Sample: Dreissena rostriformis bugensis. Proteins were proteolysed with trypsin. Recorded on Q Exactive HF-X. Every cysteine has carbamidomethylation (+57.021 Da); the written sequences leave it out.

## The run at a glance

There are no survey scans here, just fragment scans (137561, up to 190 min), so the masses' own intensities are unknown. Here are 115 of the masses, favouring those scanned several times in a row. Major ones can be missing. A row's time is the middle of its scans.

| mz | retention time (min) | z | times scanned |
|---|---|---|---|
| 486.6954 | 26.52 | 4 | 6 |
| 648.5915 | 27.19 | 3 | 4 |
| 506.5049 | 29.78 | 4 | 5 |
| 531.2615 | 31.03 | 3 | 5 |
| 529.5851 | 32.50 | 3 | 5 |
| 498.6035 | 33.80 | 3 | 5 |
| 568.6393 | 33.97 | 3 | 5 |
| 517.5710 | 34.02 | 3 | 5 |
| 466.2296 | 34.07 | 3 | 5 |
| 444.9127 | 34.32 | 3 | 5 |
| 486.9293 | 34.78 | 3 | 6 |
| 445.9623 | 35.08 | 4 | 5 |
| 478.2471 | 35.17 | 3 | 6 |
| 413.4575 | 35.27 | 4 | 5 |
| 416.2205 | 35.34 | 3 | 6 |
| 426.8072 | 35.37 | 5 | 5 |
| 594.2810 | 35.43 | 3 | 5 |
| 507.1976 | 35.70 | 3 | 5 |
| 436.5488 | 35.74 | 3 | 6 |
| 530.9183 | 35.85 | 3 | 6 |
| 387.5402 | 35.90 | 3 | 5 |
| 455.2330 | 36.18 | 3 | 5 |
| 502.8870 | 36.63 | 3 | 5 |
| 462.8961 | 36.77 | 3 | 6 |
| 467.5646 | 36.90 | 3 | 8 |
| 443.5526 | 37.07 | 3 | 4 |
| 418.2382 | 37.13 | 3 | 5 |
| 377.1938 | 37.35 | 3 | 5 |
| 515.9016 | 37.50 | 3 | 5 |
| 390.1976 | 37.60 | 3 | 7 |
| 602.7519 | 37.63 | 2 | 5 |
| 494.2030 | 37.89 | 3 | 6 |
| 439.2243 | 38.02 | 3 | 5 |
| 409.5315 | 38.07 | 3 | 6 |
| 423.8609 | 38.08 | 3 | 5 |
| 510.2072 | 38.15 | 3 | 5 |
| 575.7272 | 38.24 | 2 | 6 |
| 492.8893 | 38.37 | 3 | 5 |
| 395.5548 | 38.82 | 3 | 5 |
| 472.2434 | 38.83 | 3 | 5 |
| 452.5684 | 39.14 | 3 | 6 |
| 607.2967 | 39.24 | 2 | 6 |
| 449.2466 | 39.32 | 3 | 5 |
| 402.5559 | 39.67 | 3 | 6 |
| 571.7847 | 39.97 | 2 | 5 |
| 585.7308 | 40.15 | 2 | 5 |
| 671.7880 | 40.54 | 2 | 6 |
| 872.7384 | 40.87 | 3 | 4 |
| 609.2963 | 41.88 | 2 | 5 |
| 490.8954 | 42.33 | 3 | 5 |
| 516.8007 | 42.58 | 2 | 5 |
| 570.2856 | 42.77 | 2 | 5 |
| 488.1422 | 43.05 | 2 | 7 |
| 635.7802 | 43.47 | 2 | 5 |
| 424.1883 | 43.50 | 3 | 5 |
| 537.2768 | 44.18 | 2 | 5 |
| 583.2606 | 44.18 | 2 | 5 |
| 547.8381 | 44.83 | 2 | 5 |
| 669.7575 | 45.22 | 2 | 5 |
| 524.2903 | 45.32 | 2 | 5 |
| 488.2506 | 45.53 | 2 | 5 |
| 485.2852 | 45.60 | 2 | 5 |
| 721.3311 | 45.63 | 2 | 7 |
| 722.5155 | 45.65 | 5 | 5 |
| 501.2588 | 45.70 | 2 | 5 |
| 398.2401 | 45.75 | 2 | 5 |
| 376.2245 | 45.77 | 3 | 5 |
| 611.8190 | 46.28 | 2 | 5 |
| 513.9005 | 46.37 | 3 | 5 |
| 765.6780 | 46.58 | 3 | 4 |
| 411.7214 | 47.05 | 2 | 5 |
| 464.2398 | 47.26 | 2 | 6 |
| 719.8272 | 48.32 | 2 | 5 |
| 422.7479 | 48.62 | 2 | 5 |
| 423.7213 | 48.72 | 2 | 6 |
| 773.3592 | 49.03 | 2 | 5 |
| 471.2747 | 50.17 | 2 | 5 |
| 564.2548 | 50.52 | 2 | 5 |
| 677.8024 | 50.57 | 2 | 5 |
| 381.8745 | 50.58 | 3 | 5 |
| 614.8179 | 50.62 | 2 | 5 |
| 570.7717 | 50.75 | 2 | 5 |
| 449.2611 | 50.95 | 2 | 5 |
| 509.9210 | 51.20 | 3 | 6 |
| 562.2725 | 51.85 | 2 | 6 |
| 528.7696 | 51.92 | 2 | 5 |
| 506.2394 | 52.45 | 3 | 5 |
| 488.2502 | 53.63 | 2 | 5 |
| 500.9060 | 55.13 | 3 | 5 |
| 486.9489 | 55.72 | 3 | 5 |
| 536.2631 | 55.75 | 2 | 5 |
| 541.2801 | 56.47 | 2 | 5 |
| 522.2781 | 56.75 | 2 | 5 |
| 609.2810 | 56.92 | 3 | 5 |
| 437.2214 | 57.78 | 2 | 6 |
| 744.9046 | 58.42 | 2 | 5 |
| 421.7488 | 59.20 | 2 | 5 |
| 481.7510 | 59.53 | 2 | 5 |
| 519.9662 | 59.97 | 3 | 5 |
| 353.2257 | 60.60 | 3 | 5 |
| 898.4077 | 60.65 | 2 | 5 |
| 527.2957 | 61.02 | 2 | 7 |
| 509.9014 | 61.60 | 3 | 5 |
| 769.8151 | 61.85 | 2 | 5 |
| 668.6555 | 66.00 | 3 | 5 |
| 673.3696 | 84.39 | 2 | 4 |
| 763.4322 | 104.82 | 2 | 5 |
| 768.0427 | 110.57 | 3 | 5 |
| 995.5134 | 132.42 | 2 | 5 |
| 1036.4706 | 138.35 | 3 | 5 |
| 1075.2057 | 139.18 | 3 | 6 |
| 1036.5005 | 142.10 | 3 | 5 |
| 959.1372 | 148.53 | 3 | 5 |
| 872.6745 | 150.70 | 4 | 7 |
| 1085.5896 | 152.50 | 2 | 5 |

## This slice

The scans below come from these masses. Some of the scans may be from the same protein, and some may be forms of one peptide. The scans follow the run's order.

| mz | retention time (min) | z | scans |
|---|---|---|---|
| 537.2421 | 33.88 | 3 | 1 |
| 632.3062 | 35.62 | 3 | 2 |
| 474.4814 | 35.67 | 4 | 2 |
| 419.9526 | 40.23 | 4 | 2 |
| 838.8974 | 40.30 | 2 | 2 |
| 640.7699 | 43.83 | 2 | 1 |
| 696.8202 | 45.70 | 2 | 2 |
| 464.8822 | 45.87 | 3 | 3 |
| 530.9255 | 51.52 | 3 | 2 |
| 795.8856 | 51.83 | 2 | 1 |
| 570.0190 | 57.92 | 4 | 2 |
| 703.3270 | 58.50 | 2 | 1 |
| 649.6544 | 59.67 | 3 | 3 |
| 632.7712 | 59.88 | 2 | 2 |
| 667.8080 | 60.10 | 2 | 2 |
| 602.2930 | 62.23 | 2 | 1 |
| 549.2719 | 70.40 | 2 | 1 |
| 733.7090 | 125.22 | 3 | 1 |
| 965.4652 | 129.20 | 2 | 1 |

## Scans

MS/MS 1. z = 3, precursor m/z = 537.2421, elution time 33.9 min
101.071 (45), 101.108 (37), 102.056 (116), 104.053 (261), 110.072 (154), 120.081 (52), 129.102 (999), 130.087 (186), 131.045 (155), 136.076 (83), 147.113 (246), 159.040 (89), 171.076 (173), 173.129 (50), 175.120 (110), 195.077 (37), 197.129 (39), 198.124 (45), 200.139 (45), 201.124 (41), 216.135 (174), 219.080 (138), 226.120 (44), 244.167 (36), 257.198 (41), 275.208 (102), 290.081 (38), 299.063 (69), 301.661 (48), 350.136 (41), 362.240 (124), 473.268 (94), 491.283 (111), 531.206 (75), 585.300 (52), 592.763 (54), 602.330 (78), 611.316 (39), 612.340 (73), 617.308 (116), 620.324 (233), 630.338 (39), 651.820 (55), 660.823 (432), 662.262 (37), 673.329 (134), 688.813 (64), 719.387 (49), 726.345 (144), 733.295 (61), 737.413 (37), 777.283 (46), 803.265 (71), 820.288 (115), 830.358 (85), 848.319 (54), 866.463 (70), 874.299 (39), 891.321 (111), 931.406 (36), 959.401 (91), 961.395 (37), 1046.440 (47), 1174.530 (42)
Assigned peaks:
  101.108 imm(K)
  102.056 imm(E)
  104.053 imm(M)
  129.102 y1-18
  130.087 y1-17
  131.045 a1
  147.113 y1
  159.040 b1
  257.198 y2-18
  275.208 y2
  301.661 y5-18(2+)
  362.240 y3
  473.268 y4-18
  491.283 y4
  617.308 y11(2+)
  620.324 y5
  726.345 y13(2+)
  803.265 b7-17
  820.288 b7
  874.299 b8-17
  891.321 b8
Assignment: [+43.0058]-DM[+15.9949]AGRDDAVEESKK (prob. 90%)
Protein: Myosin motor domain-containing protein (DPMN_026642, A0A9D4RDQ0, Dreissena polymorpha)

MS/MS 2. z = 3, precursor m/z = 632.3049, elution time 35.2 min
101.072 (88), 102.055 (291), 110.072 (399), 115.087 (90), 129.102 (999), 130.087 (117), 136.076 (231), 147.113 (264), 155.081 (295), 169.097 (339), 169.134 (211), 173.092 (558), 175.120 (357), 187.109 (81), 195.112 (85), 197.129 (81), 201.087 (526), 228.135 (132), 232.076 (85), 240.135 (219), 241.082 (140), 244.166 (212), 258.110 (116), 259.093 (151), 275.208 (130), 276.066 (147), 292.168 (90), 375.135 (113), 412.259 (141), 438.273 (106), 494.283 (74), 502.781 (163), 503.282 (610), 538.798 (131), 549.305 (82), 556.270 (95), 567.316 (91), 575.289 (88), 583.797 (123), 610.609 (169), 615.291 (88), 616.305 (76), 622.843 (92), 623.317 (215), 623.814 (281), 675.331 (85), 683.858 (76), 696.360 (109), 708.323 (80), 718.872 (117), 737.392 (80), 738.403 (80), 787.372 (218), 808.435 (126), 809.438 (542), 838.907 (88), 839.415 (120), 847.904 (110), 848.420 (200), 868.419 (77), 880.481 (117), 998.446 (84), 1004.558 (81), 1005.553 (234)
Assigned peaks:
  102.055 imm(E)
  129.102 y1-18
  130.087 y1-17
  136.076 imm(Y)
  147.113 y1
  173.092 a2
  201.087 b2
  275.208 y2
  438.273 y3
  549.305 y4-18
  567.316 y4
  696.360 y5
  718.872 y12(2+)
  809.438 y6
  838.907 y14-18(2+)
  839.415 y14-17(2+)
  847.904 y14(2+)
  880.481 y7
Assignment: AEEEAKNNEALEEYKK (prob. 99%)
Protein: Myosin motor domain-containing protein (DPMN_026642, A0A9D4RDQ0, Dreissena polymorpha)

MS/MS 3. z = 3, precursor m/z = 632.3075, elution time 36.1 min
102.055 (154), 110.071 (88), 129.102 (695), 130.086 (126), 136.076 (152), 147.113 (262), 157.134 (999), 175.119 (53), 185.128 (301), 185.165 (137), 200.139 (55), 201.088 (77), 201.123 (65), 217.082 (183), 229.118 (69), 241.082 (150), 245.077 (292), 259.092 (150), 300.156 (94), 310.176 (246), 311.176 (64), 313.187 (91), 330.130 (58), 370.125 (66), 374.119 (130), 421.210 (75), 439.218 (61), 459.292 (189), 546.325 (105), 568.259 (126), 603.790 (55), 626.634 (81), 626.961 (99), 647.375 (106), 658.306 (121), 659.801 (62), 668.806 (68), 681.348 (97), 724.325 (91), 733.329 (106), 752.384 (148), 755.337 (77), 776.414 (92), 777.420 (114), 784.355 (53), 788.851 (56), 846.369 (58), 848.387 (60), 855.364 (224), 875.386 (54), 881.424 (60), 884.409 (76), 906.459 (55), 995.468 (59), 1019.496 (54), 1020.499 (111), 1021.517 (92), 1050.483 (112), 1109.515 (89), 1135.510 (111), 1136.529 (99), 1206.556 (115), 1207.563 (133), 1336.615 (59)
Assigned peaks:
  102.055 imm(E)
  129.102 y1-18
  130.086 y1-17
  136.076 imm(Y)
  147.113 y1
  200.139 b2
  310.176 y2
  330.130 internal AEE
  421.210 y3-18
  439.218 y3
  568.259 y4
  626.634 precursor-17(3+)
  658.306 b6
  681.348 y5
  752.384 y6
  848.387 y14(2+)
  875.386 y15-17(2+)
  881.424 y7
  995.468 y8
  1109.515 y9
Assignment: KAEEEAKNNEALEEYK (prob. 99%)
Protein: Myosin motor domain-containing protein (DPMN_026642, A0A9D4RDQ0, Dreissena polymorpha)

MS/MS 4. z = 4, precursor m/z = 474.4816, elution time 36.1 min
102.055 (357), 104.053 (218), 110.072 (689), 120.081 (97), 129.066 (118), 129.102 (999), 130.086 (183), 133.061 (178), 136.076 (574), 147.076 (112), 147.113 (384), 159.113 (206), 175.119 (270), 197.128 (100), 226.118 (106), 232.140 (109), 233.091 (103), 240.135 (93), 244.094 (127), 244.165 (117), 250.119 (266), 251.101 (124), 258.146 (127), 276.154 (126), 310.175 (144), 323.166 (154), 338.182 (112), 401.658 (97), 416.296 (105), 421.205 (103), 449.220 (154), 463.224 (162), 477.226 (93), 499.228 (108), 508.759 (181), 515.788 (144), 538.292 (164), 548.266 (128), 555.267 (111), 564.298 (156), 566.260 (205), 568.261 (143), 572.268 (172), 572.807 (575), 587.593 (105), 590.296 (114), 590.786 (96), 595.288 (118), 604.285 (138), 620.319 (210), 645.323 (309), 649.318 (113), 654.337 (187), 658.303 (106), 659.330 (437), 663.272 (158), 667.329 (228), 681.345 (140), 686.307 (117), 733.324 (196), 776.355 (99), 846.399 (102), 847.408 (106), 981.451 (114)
The same neutral mass as scan 3, at another charge and at about the same time. The peaks in common include that scan's b6, y1, y2, y4 and y5.
Assigned peaks:
  102.055 imm(E)
  129.102 y1-18
  130.086 y1-17
  136.076 imm(Y)
  147.076 y2-17(2+)
  147.113 y1
  310.175 y2
  421.205 y3-18
  499.228 b9-17(2+)
  568.261 y4
  572.268 b10(2+)
  658.303 b6
  681.345 y5
Assignment: KAEEEAKNNEALEEYK (prob. 90%)
Protein: Myosin motor domain-containing protein (DPMN_026642, A0A9D4RDQ0, Dreissena polymorpha)

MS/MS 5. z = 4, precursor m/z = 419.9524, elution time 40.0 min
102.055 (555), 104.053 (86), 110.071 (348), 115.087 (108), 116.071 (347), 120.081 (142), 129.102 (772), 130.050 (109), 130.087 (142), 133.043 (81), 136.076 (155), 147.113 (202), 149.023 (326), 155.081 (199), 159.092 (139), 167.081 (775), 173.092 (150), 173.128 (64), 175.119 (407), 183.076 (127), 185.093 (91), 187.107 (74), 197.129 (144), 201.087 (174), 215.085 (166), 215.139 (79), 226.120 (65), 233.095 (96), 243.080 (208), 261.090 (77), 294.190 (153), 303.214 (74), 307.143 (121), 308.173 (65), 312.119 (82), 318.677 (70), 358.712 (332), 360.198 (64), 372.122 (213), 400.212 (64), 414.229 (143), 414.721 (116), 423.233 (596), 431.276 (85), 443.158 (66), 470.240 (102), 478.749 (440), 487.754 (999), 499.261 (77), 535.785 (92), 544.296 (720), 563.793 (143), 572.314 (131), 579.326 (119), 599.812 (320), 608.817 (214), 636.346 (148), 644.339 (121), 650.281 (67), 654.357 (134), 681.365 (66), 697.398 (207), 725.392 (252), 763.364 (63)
Assigned peaks:
  102.055 a1
  104.053 imm(M)
  173.092 internal EA-28
  175.119 y1
  183.076 internal EA-18
  201.087 internal EA
  233.095 a2
  243.080 b2-18
  261.090 b2
  294.190 y4(2+)
  358.712 y5(2+)
  372.122 b3-18
  414.229 y6-18(2+)
  414.721 y6-17(2+)
  423.233 y6(2+)
  431.276 y3
  443.158 b4-18
  478.749 y7-18(2+)
  487.754 y7(2+)
  535.785 y8-17(2+)
  544.296 y8(2+)
  599.812 y9-18(2+)
  608.817 y9(2+)
  644.339 y10(2+)
Assignment: EMEAELEEERKQR (prob. 99%)
Protein: Myosin motor domain-containing protein (DPMN_026642, A0A9D4RDQ0, Dreissena polymorpha)

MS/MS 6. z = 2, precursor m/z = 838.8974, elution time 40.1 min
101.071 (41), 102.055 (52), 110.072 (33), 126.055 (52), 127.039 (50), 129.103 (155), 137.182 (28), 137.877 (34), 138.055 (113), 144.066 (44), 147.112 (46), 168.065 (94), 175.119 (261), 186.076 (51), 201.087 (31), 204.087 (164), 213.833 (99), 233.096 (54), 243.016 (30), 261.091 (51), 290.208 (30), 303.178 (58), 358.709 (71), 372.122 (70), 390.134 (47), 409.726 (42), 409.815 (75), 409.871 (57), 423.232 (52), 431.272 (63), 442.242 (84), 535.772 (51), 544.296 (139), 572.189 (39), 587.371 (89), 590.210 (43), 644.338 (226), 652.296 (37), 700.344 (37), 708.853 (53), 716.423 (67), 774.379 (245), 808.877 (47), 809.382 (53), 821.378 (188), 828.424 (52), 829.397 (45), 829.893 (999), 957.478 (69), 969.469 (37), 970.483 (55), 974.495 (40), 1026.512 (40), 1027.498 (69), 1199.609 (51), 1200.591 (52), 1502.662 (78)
The same neutral mass as scan 5, in a different charge state and at about the same time. The peaks in common include scan 5's b2, y1, y3, y6(2+), y8(2+) and y10(2+).
Assigned peaks:
  101.071 imm(Q)
  102.055 a1
  175.119 y1
  201.087 internal EA
  233.096 a2
  261.091 b2
  303.178 y2
  372.122 b3-18
  390.134 b3
  423.232 y6(2+)
  431.272 y3
  544.296 y8(2+)
  587.371 y4
  590.210 b5
  644.338 y10(2+)
  700.344 y11-17(2+)
  708.853 y11(2+)
  716.423 y5
  774.379 y12(2+)
  828.424 y6-17
  829.893 precursor-18(2+)
  957.478 y7-17
  974.495 y7
  1199.609 y9-17
  1502.662 b12
Assignment: EMEAELEEERKQR (prob. 99%)
Protein: Myosin motor domain-containing protein (DPMN_026642, A0A9D4RDQ0, Dreissena polymorpha)

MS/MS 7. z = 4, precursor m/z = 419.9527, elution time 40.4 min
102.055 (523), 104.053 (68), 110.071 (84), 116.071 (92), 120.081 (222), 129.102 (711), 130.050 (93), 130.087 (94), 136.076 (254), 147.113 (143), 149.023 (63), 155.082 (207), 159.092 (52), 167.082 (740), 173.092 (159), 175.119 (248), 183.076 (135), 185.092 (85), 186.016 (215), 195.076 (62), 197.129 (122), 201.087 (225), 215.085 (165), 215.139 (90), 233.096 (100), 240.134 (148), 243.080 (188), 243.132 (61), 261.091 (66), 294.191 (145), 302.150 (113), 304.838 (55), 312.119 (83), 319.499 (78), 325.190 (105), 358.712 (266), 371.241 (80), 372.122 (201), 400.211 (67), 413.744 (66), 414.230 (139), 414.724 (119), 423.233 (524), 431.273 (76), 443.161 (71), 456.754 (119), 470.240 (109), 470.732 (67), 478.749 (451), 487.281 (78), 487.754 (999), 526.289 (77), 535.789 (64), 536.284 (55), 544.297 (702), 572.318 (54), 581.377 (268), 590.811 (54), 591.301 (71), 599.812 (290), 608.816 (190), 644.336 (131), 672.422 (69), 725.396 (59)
The same precursor as scan 5 and at about the same time. Shared peaks include scan 5's y3, y4(2+), y5(2+), y6(2+), y7(2+), y8(2+), y9(2+) and y10(2+).
Assigned peaks:
  102.055 a1
  104.053 imm(M)
  173.092 internal EA-28
  175.119 y1
  183.076 internal EA-18
  201.087 internal EA
  215.139 internal EL-28
  233.096 a2
  243.080 b2-18
  243.132 internal EL
  261.091 b2
  294.191 y4(2+)
  358.712 y5(2+)
  372.122 b3-18
  414.230 y6-18(2+)
  414.724 y6-17(2+)
  423.233 y6(2+)
  431.273 y3
  443.161 b4-18
  478.749 y7-18(2+)
  487.754 y7(2+)
  535.789 y8-17(2+)
  544.297 y8(2+)
  599.812 y9-18(2+)
  608.816 y9(2+)
  644.336 y10(2+)
Assignment: EMEAELEEERKQR (prob. 99%)
Protein: Myosin motor domain-containing protein (DPMN_026642, A0A9D4RDQ0, Dreissena polymorpha)

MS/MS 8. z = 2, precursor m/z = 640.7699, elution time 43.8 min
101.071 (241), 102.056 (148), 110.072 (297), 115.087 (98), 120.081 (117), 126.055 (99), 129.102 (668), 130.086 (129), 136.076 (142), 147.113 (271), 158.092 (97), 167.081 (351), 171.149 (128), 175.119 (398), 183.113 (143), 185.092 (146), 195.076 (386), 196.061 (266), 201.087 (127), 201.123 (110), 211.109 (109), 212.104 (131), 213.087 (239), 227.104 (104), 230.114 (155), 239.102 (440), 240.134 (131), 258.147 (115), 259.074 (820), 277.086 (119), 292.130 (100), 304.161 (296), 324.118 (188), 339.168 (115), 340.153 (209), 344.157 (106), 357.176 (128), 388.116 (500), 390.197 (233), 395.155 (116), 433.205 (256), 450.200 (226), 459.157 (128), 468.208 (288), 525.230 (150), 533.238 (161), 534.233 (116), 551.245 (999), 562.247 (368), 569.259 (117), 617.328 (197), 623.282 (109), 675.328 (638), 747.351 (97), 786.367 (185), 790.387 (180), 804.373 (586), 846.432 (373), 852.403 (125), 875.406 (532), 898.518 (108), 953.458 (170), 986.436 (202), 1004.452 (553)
Assigned peaks:
  102.056 a1
  158.092 y1-17
  175.119 y1
  213.087 b2-64
  259.074 b2-18
  277.086 b2
  304.161 y2
  388.116 b3-18
  433.205 y3
  459.157 b4-18
  562.247 y4
  675.328 y5
  786.367 y6-18
  804.373 y6
  875.406 y7
  986.436 y8-18
  1004.452 y8
Assignment: EM[+15.9949]EAELEEER (prob. 99%)
Protein: Myosin motor domain-containing protein (DPMN_026642, A0A9D4RDQ0, Dreissena polymorpha)

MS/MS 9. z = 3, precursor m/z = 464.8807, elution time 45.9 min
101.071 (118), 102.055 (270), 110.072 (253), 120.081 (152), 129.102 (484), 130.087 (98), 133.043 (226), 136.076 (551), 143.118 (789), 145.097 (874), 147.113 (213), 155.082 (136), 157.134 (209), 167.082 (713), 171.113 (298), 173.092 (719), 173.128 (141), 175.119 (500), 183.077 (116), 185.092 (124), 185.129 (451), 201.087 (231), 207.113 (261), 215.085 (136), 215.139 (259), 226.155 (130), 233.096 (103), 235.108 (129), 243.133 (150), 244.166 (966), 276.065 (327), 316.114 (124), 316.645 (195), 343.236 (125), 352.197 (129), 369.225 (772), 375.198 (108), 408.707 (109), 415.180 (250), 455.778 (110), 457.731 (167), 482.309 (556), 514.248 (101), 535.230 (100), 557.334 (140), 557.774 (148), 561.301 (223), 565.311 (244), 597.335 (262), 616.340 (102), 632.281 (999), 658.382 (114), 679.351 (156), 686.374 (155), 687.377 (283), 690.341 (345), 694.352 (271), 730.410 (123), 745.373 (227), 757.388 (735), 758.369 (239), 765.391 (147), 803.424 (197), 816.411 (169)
Assigned peaks:
  102.055 a1
  129.102 y1-18
  130.087 y1-17
  147.113 y1
  233.096 a2
  457.731 y7-18(2+)
  557.774 y9-18(2+)
  561.301 y4
  690.341 y5
  803.424 y6
Assignment: EMEAELEEERK (prob. 90%)
Protein: Myosin motor domain-containing protein (DPMN_026642, A0A9D4RDQ0, Dreissena polymorpha)

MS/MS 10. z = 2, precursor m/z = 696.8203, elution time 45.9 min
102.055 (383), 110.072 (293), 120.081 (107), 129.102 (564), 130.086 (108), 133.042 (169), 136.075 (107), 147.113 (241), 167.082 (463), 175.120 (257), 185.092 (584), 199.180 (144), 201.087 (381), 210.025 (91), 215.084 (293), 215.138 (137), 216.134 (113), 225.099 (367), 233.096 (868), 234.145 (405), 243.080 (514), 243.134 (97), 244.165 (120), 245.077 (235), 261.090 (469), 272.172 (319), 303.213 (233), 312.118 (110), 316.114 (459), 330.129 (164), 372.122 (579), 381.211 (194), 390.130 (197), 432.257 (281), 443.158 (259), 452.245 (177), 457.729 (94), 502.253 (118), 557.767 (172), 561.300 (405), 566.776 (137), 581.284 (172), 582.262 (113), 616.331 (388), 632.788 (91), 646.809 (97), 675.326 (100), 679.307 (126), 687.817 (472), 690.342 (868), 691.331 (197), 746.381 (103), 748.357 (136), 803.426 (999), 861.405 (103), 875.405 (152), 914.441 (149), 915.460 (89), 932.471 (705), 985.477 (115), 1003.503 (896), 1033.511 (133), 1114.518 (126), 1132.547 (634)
Same neutral mass as scan 9, in a different charge state and at about the same time. The peaks in common include that scan's y1, y4, y5 and y6.
Assigned peaks:
  102.055 a1
  129.102 y1-18
  130.086 y1-17
  147.113 y1
  201.087 internal EA
  215.138 internal EL-28
  233.096 a2
  243.080 b2-18
  243.134 internal EL
  261.090 b2
  303.213 y2
  312.118 internal EAE-18
  330.129 internal EAE
  372.122 b3-18
  390.130 b3
  432.257 y3
  443.158 b4-18
  457.729 y7-18(2+)
  502.253 y8(2+)
  557.767 y9-18(2+)
  561.300 y4
  566.776 y9(2+)
  687.817 precursor-18(2+)
  690.342 y5
  803.426 y6
  932.471 y7
  1003.503 y8
  1132.547 y9
Assignment: EMEAELEEERK (prob. 99%)
Protein: Myosin motor domain-containing protein (DPMN_026642, A0A9D4RDQ0, Dreissena polymorpha)

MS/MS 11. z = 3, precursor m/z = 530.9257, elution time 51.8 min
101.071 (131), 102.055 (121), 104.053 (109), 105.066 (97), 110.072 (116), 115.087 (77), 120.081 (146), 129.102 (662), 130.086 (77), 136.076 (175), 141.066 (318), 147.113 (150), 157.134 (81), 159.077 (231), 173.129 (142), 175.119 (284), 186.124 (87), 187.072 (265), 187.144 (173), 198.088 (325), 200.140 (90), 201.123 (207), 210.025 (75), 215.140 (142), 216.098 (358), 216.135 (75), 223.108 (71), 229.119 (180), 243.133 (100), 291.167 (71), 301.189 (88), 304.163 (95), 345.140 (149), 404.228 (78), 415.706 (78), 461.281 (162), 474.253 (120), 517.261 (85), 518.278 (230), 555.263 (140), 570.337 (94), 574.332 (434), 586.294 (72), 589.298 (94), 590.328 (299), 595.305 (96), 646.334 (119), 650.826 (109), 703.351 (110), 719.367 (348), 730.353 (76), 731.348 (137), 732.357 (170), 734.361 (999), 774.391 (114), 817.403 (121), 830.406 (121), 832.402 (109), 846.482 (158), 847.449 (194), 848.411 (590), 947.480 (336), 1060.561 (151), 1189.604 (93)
Assigned peaks:
  101.071 imm(Q)
  102.055 imm(E)
  129.102 y1-18
  130.086 y1-17
  147.113 y1
  159.077 a2
  186.124 y2-18
  187.072 b2
  345.140 internal SQE
  415.706 y7-18(2+)
  461.281 y4
  590.328 y5
  595.305 y10(2+)
  650.826 y11-17(2+)
  719.367 y6
  830.406 y7-18
  848.411 y7
  947.480 y8
  1060.561 y9
  1189.604 y10
Assignment: ADSQELVEEETRGK (prob. 99%)
Protein: Myosin motor domain-containing protein (DPMN_026642, A0A9D4RDQ0, Dreissena polymorpha)

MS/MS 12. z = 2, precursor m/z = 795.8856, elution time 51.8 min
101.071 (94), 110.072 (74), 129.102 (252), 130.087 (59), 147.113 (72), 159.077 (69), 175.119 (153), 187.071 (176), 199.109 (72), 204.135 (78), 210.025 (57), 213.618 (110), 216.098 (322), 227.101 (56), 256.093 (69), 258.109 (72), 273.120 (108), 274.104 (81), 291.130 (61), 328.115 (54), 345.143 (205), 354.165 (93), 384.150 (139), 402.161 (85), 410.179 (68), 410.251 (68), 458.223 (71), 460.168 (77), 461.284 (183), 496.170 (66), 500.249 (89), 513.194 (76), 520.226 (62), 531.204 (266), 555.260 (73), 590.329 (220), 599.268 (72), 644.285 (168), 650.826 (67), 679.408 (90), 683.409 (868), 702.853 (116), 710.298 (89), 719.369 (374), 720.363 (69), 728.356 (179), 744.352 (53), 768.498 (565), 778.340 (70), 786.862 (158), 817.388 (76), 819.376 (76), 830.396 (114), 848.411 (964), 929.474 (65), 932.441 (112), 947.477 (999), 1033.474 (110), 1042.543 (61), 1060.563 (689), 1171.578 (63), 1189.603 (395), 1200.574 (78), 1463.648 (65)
Same neutral mass as scan 11, in a different charge state and at about the same time. Recurring here: scan 11's y1, y4, y5, y6, y7, y8, y9 and y10.
Assigned peaks:
  101.071 imm(Q)
  129.102 y1-18
  130.087 y1-17
  147.113 y1
  159.077 a2
  187.071 b2
  204.135 y2
  216.098 internal SQ
  256.093 b3-18
  258.109 internal QE
  274.104 b3
  345.143 internal SQE
  384.150 b4-18
  402.161 b4
  458.223 internal SQEL
  460.168 internal DSQE
  461.284 y4
  513.194 b5-18
  531.204 b5
  590.329 y5
  644.285 b6
  650.826 y11-17(2+)
  702.853 y12(2+)
  719.369 y6
  830.396 y7-18
  848.411 y7
  929.474 y8-18
  947.477 y8
  1042.543 y9-18
  1060.563 y9
  1189.603 y10
Assignment: ADSQELVEEETRGK (prob. 99%)
Protein: Myosin motor domain-containing protein (DPMN_026642, A0A9D4RDQ0, Dreissena polymorpha)

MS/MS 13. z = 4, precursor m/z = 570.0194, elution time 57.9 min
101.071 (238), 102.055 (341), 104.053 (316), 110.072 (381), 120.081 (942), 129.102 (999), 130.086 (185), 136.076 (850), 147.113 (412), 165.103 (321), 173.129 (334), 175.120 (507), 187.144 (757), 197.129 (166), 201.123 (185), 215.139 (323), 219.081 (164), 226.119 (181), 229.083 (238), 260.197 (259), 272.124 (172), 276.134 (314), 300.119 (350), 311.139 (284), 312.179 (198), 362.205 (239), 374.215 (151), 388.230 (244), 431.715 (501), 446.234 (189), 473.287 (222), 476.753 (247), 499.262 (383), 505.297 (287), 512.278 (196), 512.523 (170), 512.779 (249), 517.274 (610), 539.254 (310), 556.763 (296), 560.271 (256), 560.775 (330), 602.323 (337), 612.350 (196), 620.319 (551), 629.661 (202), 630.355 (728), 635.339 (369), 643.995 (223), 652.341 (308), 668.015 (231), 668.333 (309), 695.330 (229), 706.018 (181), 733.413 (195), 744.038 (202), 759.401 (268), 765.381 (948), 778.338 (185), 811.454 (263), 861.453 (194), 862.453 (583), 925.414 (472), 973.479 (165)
Assigned peaks:
  101.071 imm(Q)
  102.055 imm(E)
  104.053 imm(M)
  110.072 imm(H)
  136.076 imm(Y)
  175.120 y1
  226.119 b4-17(2+)
  388.230 y3
  499.262 y4-18
  517.274 y4
  556.763 b9(2+)
  612.350 y5-18
  630.355 y5
  759.401 y6
Assignment: TKHTQQMEQYNEELENVR (prob. 90%)
Protein: Myosin motor domain-containing protein (DPMN_026642, A0A9D4RDQ0, Dreissena polymorpha)

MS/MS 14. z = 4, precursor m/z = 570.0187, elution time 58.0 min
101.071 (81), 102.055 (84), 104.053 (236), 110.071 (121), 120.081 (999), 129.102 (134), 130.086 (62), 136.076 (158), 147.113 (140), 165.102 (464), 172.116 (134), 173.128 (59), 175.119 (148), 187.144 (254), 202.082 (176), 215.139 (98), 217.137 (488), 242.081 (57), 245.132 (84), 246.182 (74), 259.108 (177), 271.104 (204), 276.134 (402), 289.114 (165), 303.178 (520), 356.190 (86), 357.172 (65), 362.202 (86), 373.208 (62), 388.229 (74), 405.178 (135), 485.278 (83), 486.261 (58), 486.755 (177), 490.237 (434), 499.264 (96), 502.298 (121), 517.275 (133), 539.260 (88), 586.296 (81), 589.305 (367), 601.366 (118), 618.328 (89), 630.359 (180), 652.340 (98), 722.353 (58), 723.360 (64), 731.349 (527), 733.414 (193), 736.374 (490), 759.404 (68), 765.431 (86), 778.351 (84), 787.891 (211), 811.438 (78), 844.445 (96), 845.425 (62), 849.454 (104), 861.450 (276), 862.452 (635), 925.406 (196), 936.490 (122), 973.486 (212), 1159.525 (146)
Same precursor as scan 13 and at about the same time. Shared peaks include scan 13's y1, y3, y4, y5 and y6.
Assigned peaks:
  101.071 imm(Q)
  102.055 imm(E)
  104.053 imm(M)
  110.071 imm(H)
  136.076 imm(Y)
  175.119 y1
  388.229 y3
  499.264 y4-18
  517.275 y4
  630.359 y5
  759.404 y6
Assignment: TKHTQQMEQYNEELENVR (prob. 90%)
Protein: Myosin motor domain-containing protein (DPMN_026642, A0A9D4RDQ0, Dreissena polymorpha)
Further peaks fit a co-eluting peptide: SNSLFVGGNSR (2+), giving b2 202.082, b3 289.114, y5 490.237, y6 589.305, y7 736.374, y9 936.490

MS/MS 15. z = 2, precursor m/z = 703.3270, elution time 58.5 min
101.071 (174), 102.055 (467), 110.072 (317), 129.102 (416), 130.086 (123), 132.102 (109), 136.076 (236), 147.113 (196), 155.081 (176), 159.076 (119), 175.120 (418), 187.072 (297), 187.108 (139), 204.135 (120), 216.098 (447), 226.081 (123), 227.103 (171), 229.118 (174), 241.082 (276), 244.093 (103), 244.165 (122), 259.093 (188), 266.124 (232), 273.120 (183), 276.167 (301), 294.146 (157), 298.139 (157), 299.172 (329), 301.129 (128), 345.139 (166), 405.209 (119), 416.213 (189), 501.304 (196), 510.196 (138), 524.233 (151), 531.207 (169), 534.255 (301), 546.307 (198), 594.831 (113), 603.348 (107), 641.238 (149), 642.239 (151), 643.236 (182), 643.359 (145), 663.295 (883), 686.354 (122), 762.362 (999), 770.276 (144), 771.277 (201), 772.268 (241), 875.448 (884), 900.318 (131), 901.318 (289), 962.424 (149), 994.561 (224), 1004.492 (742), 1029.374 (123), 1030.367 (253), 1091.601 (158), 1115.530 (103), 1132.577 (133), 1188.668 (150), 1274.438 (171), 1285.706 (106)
Against scan 11, this peptide measures about 185.12 Da lighter. Shared peaks include that scan's b2. Shifted by that mass: scan 11's y4 to 276.167 (y2 here), y5 to 405.209 (y3 here), y6 to 534.255 (y4 here), y7 to 663.295 (y5 here), y8 to 762.362 (y6 here).
Assigned peaks:
  101.071 imm(Q)
  102.055 imm(E)
  159.076 a2
  175.120 y1
  187.072 b2
  276.167 y2
  345.139 internal SQE
  405.209 y3
  531.207 b5
  534.255 y4
  663.295 y5
  762.362 y6
  875.448 y7
  1004.492 y8
  1115.530 y9-17
Assignment: ADSQELVEEETR (prob. 99%)
Protein: Myosin motor domain-containing protein (DPMN_026642, A0A9D4RDQ0, Dreissena polymorpha)

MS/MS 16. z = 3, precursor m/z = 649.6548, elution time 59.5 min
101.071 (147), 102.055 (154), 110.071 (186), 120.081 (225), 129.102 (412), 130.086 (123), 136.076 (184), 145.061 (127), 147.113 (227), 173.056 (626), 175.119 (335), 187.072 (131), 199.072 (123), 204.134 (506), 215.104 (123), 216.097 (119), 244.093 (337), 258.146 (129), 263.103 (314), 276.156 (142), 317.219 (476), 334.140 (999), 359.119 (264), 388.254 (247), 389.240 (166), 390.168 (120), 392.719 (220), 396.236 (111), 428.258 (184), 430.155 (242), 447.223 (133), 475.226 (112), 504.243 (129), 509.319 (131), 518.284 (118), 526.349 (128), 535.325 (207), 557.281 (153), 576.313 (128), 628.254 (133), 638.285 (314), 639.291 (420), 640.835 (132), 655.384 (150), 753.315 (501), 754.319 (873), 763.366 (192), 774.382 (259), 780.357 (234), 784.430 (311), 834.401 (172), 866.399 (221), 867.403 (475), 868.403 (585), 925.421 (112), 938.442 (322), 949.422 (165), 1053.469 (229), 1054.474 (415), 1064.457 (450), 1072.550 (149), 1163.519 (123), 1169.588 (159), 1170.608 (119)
Assigned peaks:
  101.071 imm(Q)
  102.055 imm(E)
  129.102 y1-18
  130.086 y1-17
  147.113 y1
  258.146 y2-18
  276.156 y2
  389.240 y3
  392.719 b6(2+)
  475.226 y8(2+)
  509.319 b4-17
  518.284 y4
  526.349 b4
  557.281 b9(2+)
  655.384 b5
  763.366 y6
  784.430 b6
  834.401 y7
  949.422 y8
  1064.457 y9
  1163.519 y10
Assignment: RKLQEEVDDANMELEK (prob. 99%)
Protein: Myosin motor domain-containing protein (DPMN_026642, A0A9D4RDQ0, Dreissena polymorpha)

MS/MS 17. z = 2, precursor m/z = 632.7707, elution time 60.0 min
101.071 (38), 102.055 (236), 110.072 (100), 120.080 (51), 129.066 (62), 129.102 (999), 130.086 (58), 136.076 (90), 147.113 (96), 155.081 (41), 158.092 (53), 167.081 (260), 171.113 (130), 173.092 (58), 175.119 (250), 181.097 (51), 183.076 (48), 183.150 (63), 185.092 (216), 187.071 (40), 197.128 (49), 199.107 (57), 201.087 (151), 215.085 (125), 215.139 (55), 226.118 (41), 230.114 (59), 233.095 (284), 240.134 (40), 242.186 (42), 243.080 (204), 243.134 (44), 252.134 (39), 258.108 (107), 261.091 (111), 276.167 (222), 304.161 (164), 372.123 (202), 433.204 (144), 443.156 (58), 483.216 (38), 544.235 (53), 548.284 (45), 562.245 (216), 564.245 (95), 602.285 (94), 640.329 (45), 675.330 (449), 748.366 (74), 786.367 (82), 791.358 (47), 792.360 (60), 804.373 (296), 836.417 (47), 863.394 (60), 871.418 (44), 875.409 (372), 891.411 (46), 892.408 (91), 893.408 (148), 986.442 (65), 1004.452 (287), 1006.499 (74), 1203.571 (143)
Relative to scan 8, this peptide measures about 16.00 Da lighter. Recurring here: scan 8's y1, y2, y3, y4, y5, y6, y7 and y8. Moved by the same mass: scan 8's b2 to 261.091.
Assigned peaks:
  102.055 a1
  158.092 y1-17
  173.092 internal EA-28
  175.119 y1
  183.076 internal EA-18
  201.087 internal EA
  215.139 internal EL-28
  233.095 a2
  243.080 b2-18
  243.134 internal EL
  261.091 b2
  304.161 y2
  372.123 b3-18
  433.204 y3
  443.156 b4-18
  544.235 y4-18
  562.245 y4
  675.330 y5
  786.367 y6-18
  804.373 y6
  875.409 y7
  986.442 y8-18
  1004.452 y8
Assignment: EMEAELEEER (prob. 99%)
Protein: Myosin motor domain-containing protein (DPMN_026642, A0A9D4RDQ0, Dreissena polymorpha)

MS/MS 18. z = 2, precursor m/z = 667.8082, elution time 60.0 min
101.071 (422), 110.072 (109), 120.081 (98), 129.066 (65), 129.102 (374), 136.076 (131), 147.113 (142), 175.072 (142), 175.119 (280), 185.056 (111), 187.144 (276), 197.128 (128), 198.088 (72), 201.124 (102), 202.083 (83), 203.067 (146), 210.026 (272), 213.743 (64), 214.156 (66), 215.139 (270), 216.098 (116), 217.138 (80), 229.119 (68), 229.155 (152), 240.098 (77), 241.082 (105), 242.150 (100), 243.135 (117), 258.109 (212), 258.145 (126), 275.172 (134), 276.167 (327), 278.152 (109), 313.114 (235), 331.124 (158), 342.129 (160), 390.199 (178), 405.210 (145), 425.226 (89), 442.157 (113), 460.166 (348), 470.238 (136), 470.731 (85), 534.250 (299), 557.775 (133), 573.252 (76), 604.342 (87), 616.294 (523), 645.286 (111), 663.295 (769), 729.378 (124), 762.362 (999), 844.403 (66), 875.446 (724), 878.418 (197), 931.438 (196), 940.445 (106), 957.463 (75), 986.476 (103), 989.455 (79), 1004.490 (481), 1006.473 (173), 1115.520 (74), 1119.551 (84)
Against scan 15, the neutral mass is about 71.04 Da lighter. Shared peaks include that scan's y1, y2, y3, y4, y5, y6, y7 and y8. Shifted by that mass: that scan's b5 to 460.166 (b4 here).
Assigned peaks:
  101.071 imm(Q)
  175.072 a2
  175.119 y1
  185.056 b2-18
  198.088 internal SQ-18
  201.124 internal VE-28
  203.067 b2
  215.139 internal EL-28
  216.098 internal SQ
  229.119 internal VE
  240.098 internal QE-18
  243.135 internal EL
  258.109 internal QE
  276.167 y2
  313.114 b3-18
  331.124 b3
  405.210 y3
  442.157 b4-18
  460.166 b4
  534.250 y4
  557.775 y9-18(2+)
  573.252 b5
  645.286 y5-18
  663.295 y5
  762.362 y6
  875.446 y7
  986.476 y8-18
  1004.490 y8
  1115.520 y9-17
Assignment: DSQELVEEETR (prob. 99%)
Protein: Myosin motor domain-containing protein (DPMN_026642, A0A9D4RDQ0, Dreissena polymorpha)

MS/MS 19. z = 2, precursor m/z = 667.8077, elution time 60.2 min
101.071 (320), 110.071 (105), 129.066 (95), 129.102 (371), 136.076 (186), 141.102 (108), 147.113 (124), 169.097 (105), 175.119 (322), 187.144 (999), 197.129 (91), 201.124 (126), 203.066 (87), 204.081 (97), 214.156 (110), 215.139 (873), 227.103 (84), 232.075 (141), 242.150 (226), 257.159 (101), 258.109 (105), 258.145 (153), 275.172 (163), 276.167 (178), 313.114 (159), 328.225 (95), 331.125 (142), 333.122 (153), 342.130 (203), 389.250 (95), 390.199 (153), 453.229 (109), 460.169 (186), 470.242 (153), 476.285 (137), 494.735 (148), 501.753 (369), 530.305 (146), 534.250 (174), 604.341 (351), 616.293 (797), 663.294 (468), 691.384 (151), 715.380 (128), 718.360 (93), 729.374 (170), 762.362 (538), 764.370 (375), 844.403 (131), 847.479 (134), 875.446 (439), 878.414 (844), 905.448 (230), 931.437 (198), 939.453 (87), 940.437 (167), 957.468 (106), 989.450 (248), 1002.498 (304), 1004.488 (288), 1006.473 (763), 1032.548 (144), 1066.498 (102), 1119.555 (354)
Same precursor as scan 18 and at about the same time. Shared peaks include that scan's b4, y1, y2, y4, y5, y6, y7 and y8.
Assigned peaks:
  101.071 imm(Q)
  175.119 y1
  203.066 b2
  276.167 y2
  313.114 b3-18
  331.125 b3
  460.169 b4
  534.250 y4
  663.294 y5
  762.362 y6
  875.446 y7
  1004.488 y8
Assignment: DSQELVEEETR (prob. 99%)
Protein: Myosin motor domain-containing protein (DPMN_026642, A0A9D4RDQ0, Dreissena polymorpha)

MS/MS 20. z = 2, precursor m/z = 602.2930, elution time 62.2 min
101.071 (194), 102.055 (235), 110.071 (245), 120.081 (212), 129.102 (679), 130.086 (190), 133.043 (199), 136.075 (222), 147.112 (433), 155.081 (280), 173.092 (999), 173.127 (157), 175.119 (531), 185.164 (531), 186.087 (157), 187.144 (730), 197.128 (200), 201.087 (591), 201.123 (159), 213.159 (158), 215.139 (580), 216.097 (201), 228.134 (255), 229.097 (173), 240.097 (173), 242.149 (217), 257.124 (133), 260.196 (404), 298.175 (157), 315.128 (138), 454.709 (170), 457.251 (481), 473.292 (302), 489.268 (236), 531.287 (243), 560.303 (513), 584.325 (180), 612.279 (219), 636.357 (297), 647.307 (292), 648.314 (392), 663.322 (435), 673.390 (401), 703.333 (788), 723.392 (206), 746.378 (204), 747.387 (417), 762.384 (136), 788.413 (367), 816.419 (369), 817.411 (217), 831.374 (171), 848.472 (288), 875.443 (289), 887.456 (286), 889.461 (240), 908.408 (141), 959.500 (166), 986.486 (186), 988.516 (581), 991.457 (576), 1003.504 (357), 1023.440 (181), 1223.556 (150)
Assigned peaks:
  102.055 imm(E)
  129.102 y1-18
  130.086 y1-17
  147.112 y1
  173.092 a2
  201.087 b2
  260.196 y2
  315.128 b3
  489.268 y4
  560.303 y5
  673.390 y6
  788.413 y7
  889.461 y8
  986.486 y9-17
  1003.504 y9
Assignment: AENTDLANDLK (prob. 99%)
Protein: Myosin motor domain-containing protein (DPMN_026642, A0A9D4RDQ0, Dreissena polymorpha)

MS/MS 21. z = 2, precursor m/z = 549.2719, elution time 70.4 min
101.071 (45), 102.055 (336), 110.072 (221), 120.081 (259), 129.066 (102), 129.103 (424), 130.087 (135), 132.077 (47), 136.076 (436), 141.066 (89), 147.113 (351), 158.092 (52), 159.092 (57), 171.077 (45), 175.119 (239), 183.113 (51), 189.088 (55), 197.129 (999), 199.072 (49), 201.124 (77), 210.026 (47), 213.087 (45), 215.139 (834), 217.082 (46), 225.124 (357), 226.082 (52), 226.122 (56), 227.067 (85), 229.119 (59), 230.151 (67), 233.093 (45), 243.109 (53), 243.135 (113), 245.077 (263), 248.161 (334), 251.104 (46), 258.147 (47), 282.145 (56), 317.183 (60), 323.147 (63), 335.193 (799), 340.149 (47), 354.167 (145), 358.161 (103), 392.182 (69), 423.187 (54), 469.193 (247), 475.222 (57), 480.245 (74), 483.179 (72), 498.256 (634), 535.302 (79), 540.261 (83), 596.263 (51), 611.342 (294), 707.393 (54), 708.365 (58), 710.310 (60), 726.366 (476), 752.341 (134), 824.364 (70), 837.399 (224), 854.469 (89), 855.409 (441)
Assigned peaks:
  102.055 a1
  129.103 y1-18
  130.087 y1-17
  136.076 imm(Y)
  147.113 y1
  171.077 internal ST-18
  189.088 internal ST
  201.124 internal DL-28
  215.139 a2
  217.082 internal ED-28
  225.124 b2-18
  227.067 internal ED-18
  229.119 internal DL
  230.151 y2-18
  233.093 internal YS-18
  243.135 b2
  245.077 internal ED
  248.161 y2
  251.104 internal YS
  317.183 y3-18
  335.193 y3
  340.149 internal LED-18
  354.167 b3-18
  358.161 internal LED
  392.182 internal DLY
  469.193 b4-18
  480.245 y4-18
  498.256 y4
  611.342 y5
  726.366 y6
  837.399 y7-18
  855.409 y7
Assignment: ELEDLYSTK (prob. 99%)
Protein: Myosin motor domain-containing protein (DPMN_026642, A0A9D4RDQ0, Dreissena polymorpha)

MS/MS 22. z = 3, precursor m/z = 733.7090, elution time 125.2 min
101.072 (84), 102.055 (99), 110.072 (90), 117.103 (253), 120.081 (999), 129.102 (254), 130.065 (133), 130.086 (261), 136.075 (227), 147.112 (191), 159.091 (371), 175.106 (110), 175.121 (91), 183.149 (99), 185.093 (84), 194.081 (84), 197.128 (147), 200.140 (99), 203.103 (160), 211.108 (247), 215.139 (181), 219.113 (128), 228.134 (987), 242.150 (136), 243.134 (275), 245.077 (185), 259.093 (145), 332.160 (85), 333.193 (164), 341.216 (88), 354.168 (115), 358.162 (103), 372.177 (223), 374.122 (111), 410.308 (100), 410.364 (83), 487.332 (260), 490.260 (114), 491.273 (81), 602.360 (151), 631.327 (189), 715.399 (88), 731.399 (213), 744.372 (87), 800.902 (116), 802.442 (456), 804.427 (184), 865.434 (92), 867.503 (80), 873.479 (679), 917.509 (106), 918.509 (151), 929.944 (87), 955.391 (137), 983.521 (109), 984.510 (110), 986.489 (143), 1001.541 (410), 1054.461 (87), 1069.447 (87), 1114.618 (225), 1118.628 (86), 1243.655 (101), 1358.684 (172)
Assigned peaks:
  101.072 imm(Q)
  102.055 imm(E)
  175.121 y1
  200.140 a2
  211.108 b2-17
  215.139 internal IE-28
  228.134 b2
  242.150 internal QI
  243.134 internal IE
  245.077 internal ED
  259.093 internal EE
  341.216 b3
  354.168 internal IEE-18
  358.162 internal LED
  372.177 internal IEE
  487.332 y4
  602.360 y5
  731.399 y6
  744.372 y13(2+)
  800.902 y14(2+)
  802.442 y7
  865.434 y15(2+)
  873.479 y8
  929.944 y16(2+)
  983.521 y9-18
  984.510 y9-17
  986.489 y17(2+)
  1001.541 y9
  1114.618 y10
  1243.655 y11
  1358.684 y12
Assignment: VQIEELEDELQAAEDAKLR (prob. 99%)
Protein: Myosin motor domain-containing protein (DPMN_026642, A0A9D4RDQ0, Dreissena polymorpha)

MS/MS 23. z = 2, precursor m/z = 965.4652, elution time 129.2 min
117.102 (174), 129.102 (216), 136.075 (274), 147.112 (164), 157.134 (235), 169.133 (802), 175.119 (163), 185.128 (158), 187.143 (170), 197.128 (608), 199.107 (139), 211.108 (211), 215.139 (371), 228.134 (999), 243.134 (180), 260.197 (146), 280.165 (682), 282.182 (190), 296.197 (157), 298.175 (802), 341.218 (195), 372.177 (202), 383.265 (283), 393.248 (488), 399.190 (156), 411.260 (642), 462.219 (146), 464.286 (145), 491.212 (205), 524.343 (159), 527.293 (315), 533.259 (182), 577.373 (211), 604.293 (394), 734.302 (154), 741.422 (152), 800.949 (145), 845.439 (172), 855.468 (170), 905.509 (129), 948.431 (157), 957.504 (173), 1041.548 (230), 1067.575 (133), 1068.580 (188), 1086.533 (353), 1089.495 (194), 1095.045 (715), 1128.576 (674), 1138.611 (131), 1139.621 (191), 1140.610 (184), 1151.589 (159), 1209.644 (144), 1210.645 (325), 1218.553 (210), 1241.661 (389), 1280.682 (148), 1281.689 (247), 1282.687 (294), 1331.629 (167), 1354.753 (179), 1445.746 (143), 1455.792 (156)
Compared with scan 22, the neutral mass is about 269.19 Da lighter. The peaks in common include scan 22's b2 and b3. Shifted by that mass: that scan's y6 to 462.219 (y4 here), y7 to 533.259 (y5 here), y8 to 604.293 (y6 here), y10 to 845.439 (y8 here), y12 to 1089.495 (y10 here).
Assigned peaks:
  129.102 y1-18
  147.112 y1
  211.108 b2-17
  228.134 b2
  341.218 b3
  462.219 y4
  533.259 y5
  604.293 y6
  845.439 y8
  1089.495 y10
  1218.553 y11
  1331.629 y12
Assignment: VQIEELEDELQAAEDAK (prob. 99%)
Protein: Myosin motor domain-containing protein (DPMN_026642, A0A9D4RDQ0, Dreissena polymorpha)

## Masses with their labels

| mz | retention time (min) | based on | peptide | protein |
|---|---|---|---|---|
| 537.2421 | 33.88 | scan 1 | [+43.0058]-DM[+15.9949]AGRDDAVEESKK | Myosin motor domain-containing protein (A0A9D4RDQ0) |
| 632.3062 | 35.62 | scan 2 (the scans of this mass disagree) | AEEEAKNNEALEEYKK | Myosin motor domain-containing protein (A0A9D4RDQ0) |
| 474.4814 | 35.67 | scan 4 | KAEEEAKNNEALEEYK | Myosin motor domain-containing protein (A0A9D4RDQ0) |
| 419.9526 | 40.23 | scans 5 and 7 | EMEAELEEERKQR | Myosin motor domain-containing protein (A0A9D4RDQ0) |
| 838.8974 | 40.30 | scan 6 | EMEAELEEERKQR | Myosin motor domain-containing protein (A0A9D4RDQ0) |
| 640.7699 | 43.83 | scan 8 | EM[+15.9949]EAELEEER | Myosin motor domain-containing protein (A0A9D4RDQ0) |
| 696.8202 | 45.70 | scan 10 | EMEAELEEERK | Myosin motor domain-containing protein (A0A9D4RDQ0) |
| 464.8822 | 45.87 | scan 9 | EMEAELEEERK | Myosin motor domain-containing protein (A0A9D4RDQ0) |
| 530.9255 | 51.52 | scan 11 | ADSQELVEEETRGK | Myosin motor domain-containing protein (A0A9D4RDQ0) |
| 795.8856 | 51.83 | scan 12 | ADSQELVEEETRGK | Myosin motor domain-containing protein (A0A9D4RDQ0) |
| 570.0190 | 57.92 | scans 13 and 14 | TKHTQQMEQYNEELENVR | Myosin motor domain-containing protein (A0A9D4RDQ0) |
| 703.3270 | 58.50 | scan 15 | ADSQELVEEETR | Myosin motor domain-containing protein (A0A9D4RDQ0) |
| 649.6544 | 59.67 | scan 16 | RKLQEEVDDANMELEK | Myosin motor domain-containing protein (A0A9D4RDQ0) |
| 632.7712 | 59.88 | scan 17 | EMEAELEEER | Myosin motor domain-containing protein (A0A9D4RDQ0) |
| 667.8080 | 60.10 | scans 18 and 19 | DSQELVEEETR | Myosin motor domain-containing protein (A0A9D4RDQ0) |
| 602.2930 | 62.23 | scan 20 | AENTDLANDLK | Myosin motor domain-containing protein (A0A9D4RDQ0) |
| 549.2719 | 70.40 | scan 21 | ELEDLYSTK | Myosin motor domain-containing protein (A0A9D4RDQ0) |
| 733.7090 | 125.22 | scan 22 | VQIEELEDELQAAEDAKLR | Myosin motor domain-containing protein (A0A9D4RDQ0) |
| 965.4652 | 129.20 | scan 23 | VQIEELEDELQAAEDAK | Myosin motor domain-containing protein (A0A9D4RDQ0) |

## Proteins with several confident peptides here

- Scans 1, 2, 3, 4, 5, 6, 7, 8, 9, 10, 11, 12, 13, 14, 15, 16, 17, 18, 19, 20, 21, 22 and 23: 15 peptides of Myosin motor domain-containing protein (DPMN_026642, A0A9D4RDQ0, Dreissena polymorpha). These scans cover residues 1092-1109, 1124-1134, 1211-1224, 1272-1288, 1316-1331, 1405-1413, 1439-1457, 1472-1485 and 1493-1505 of its 1856 residues.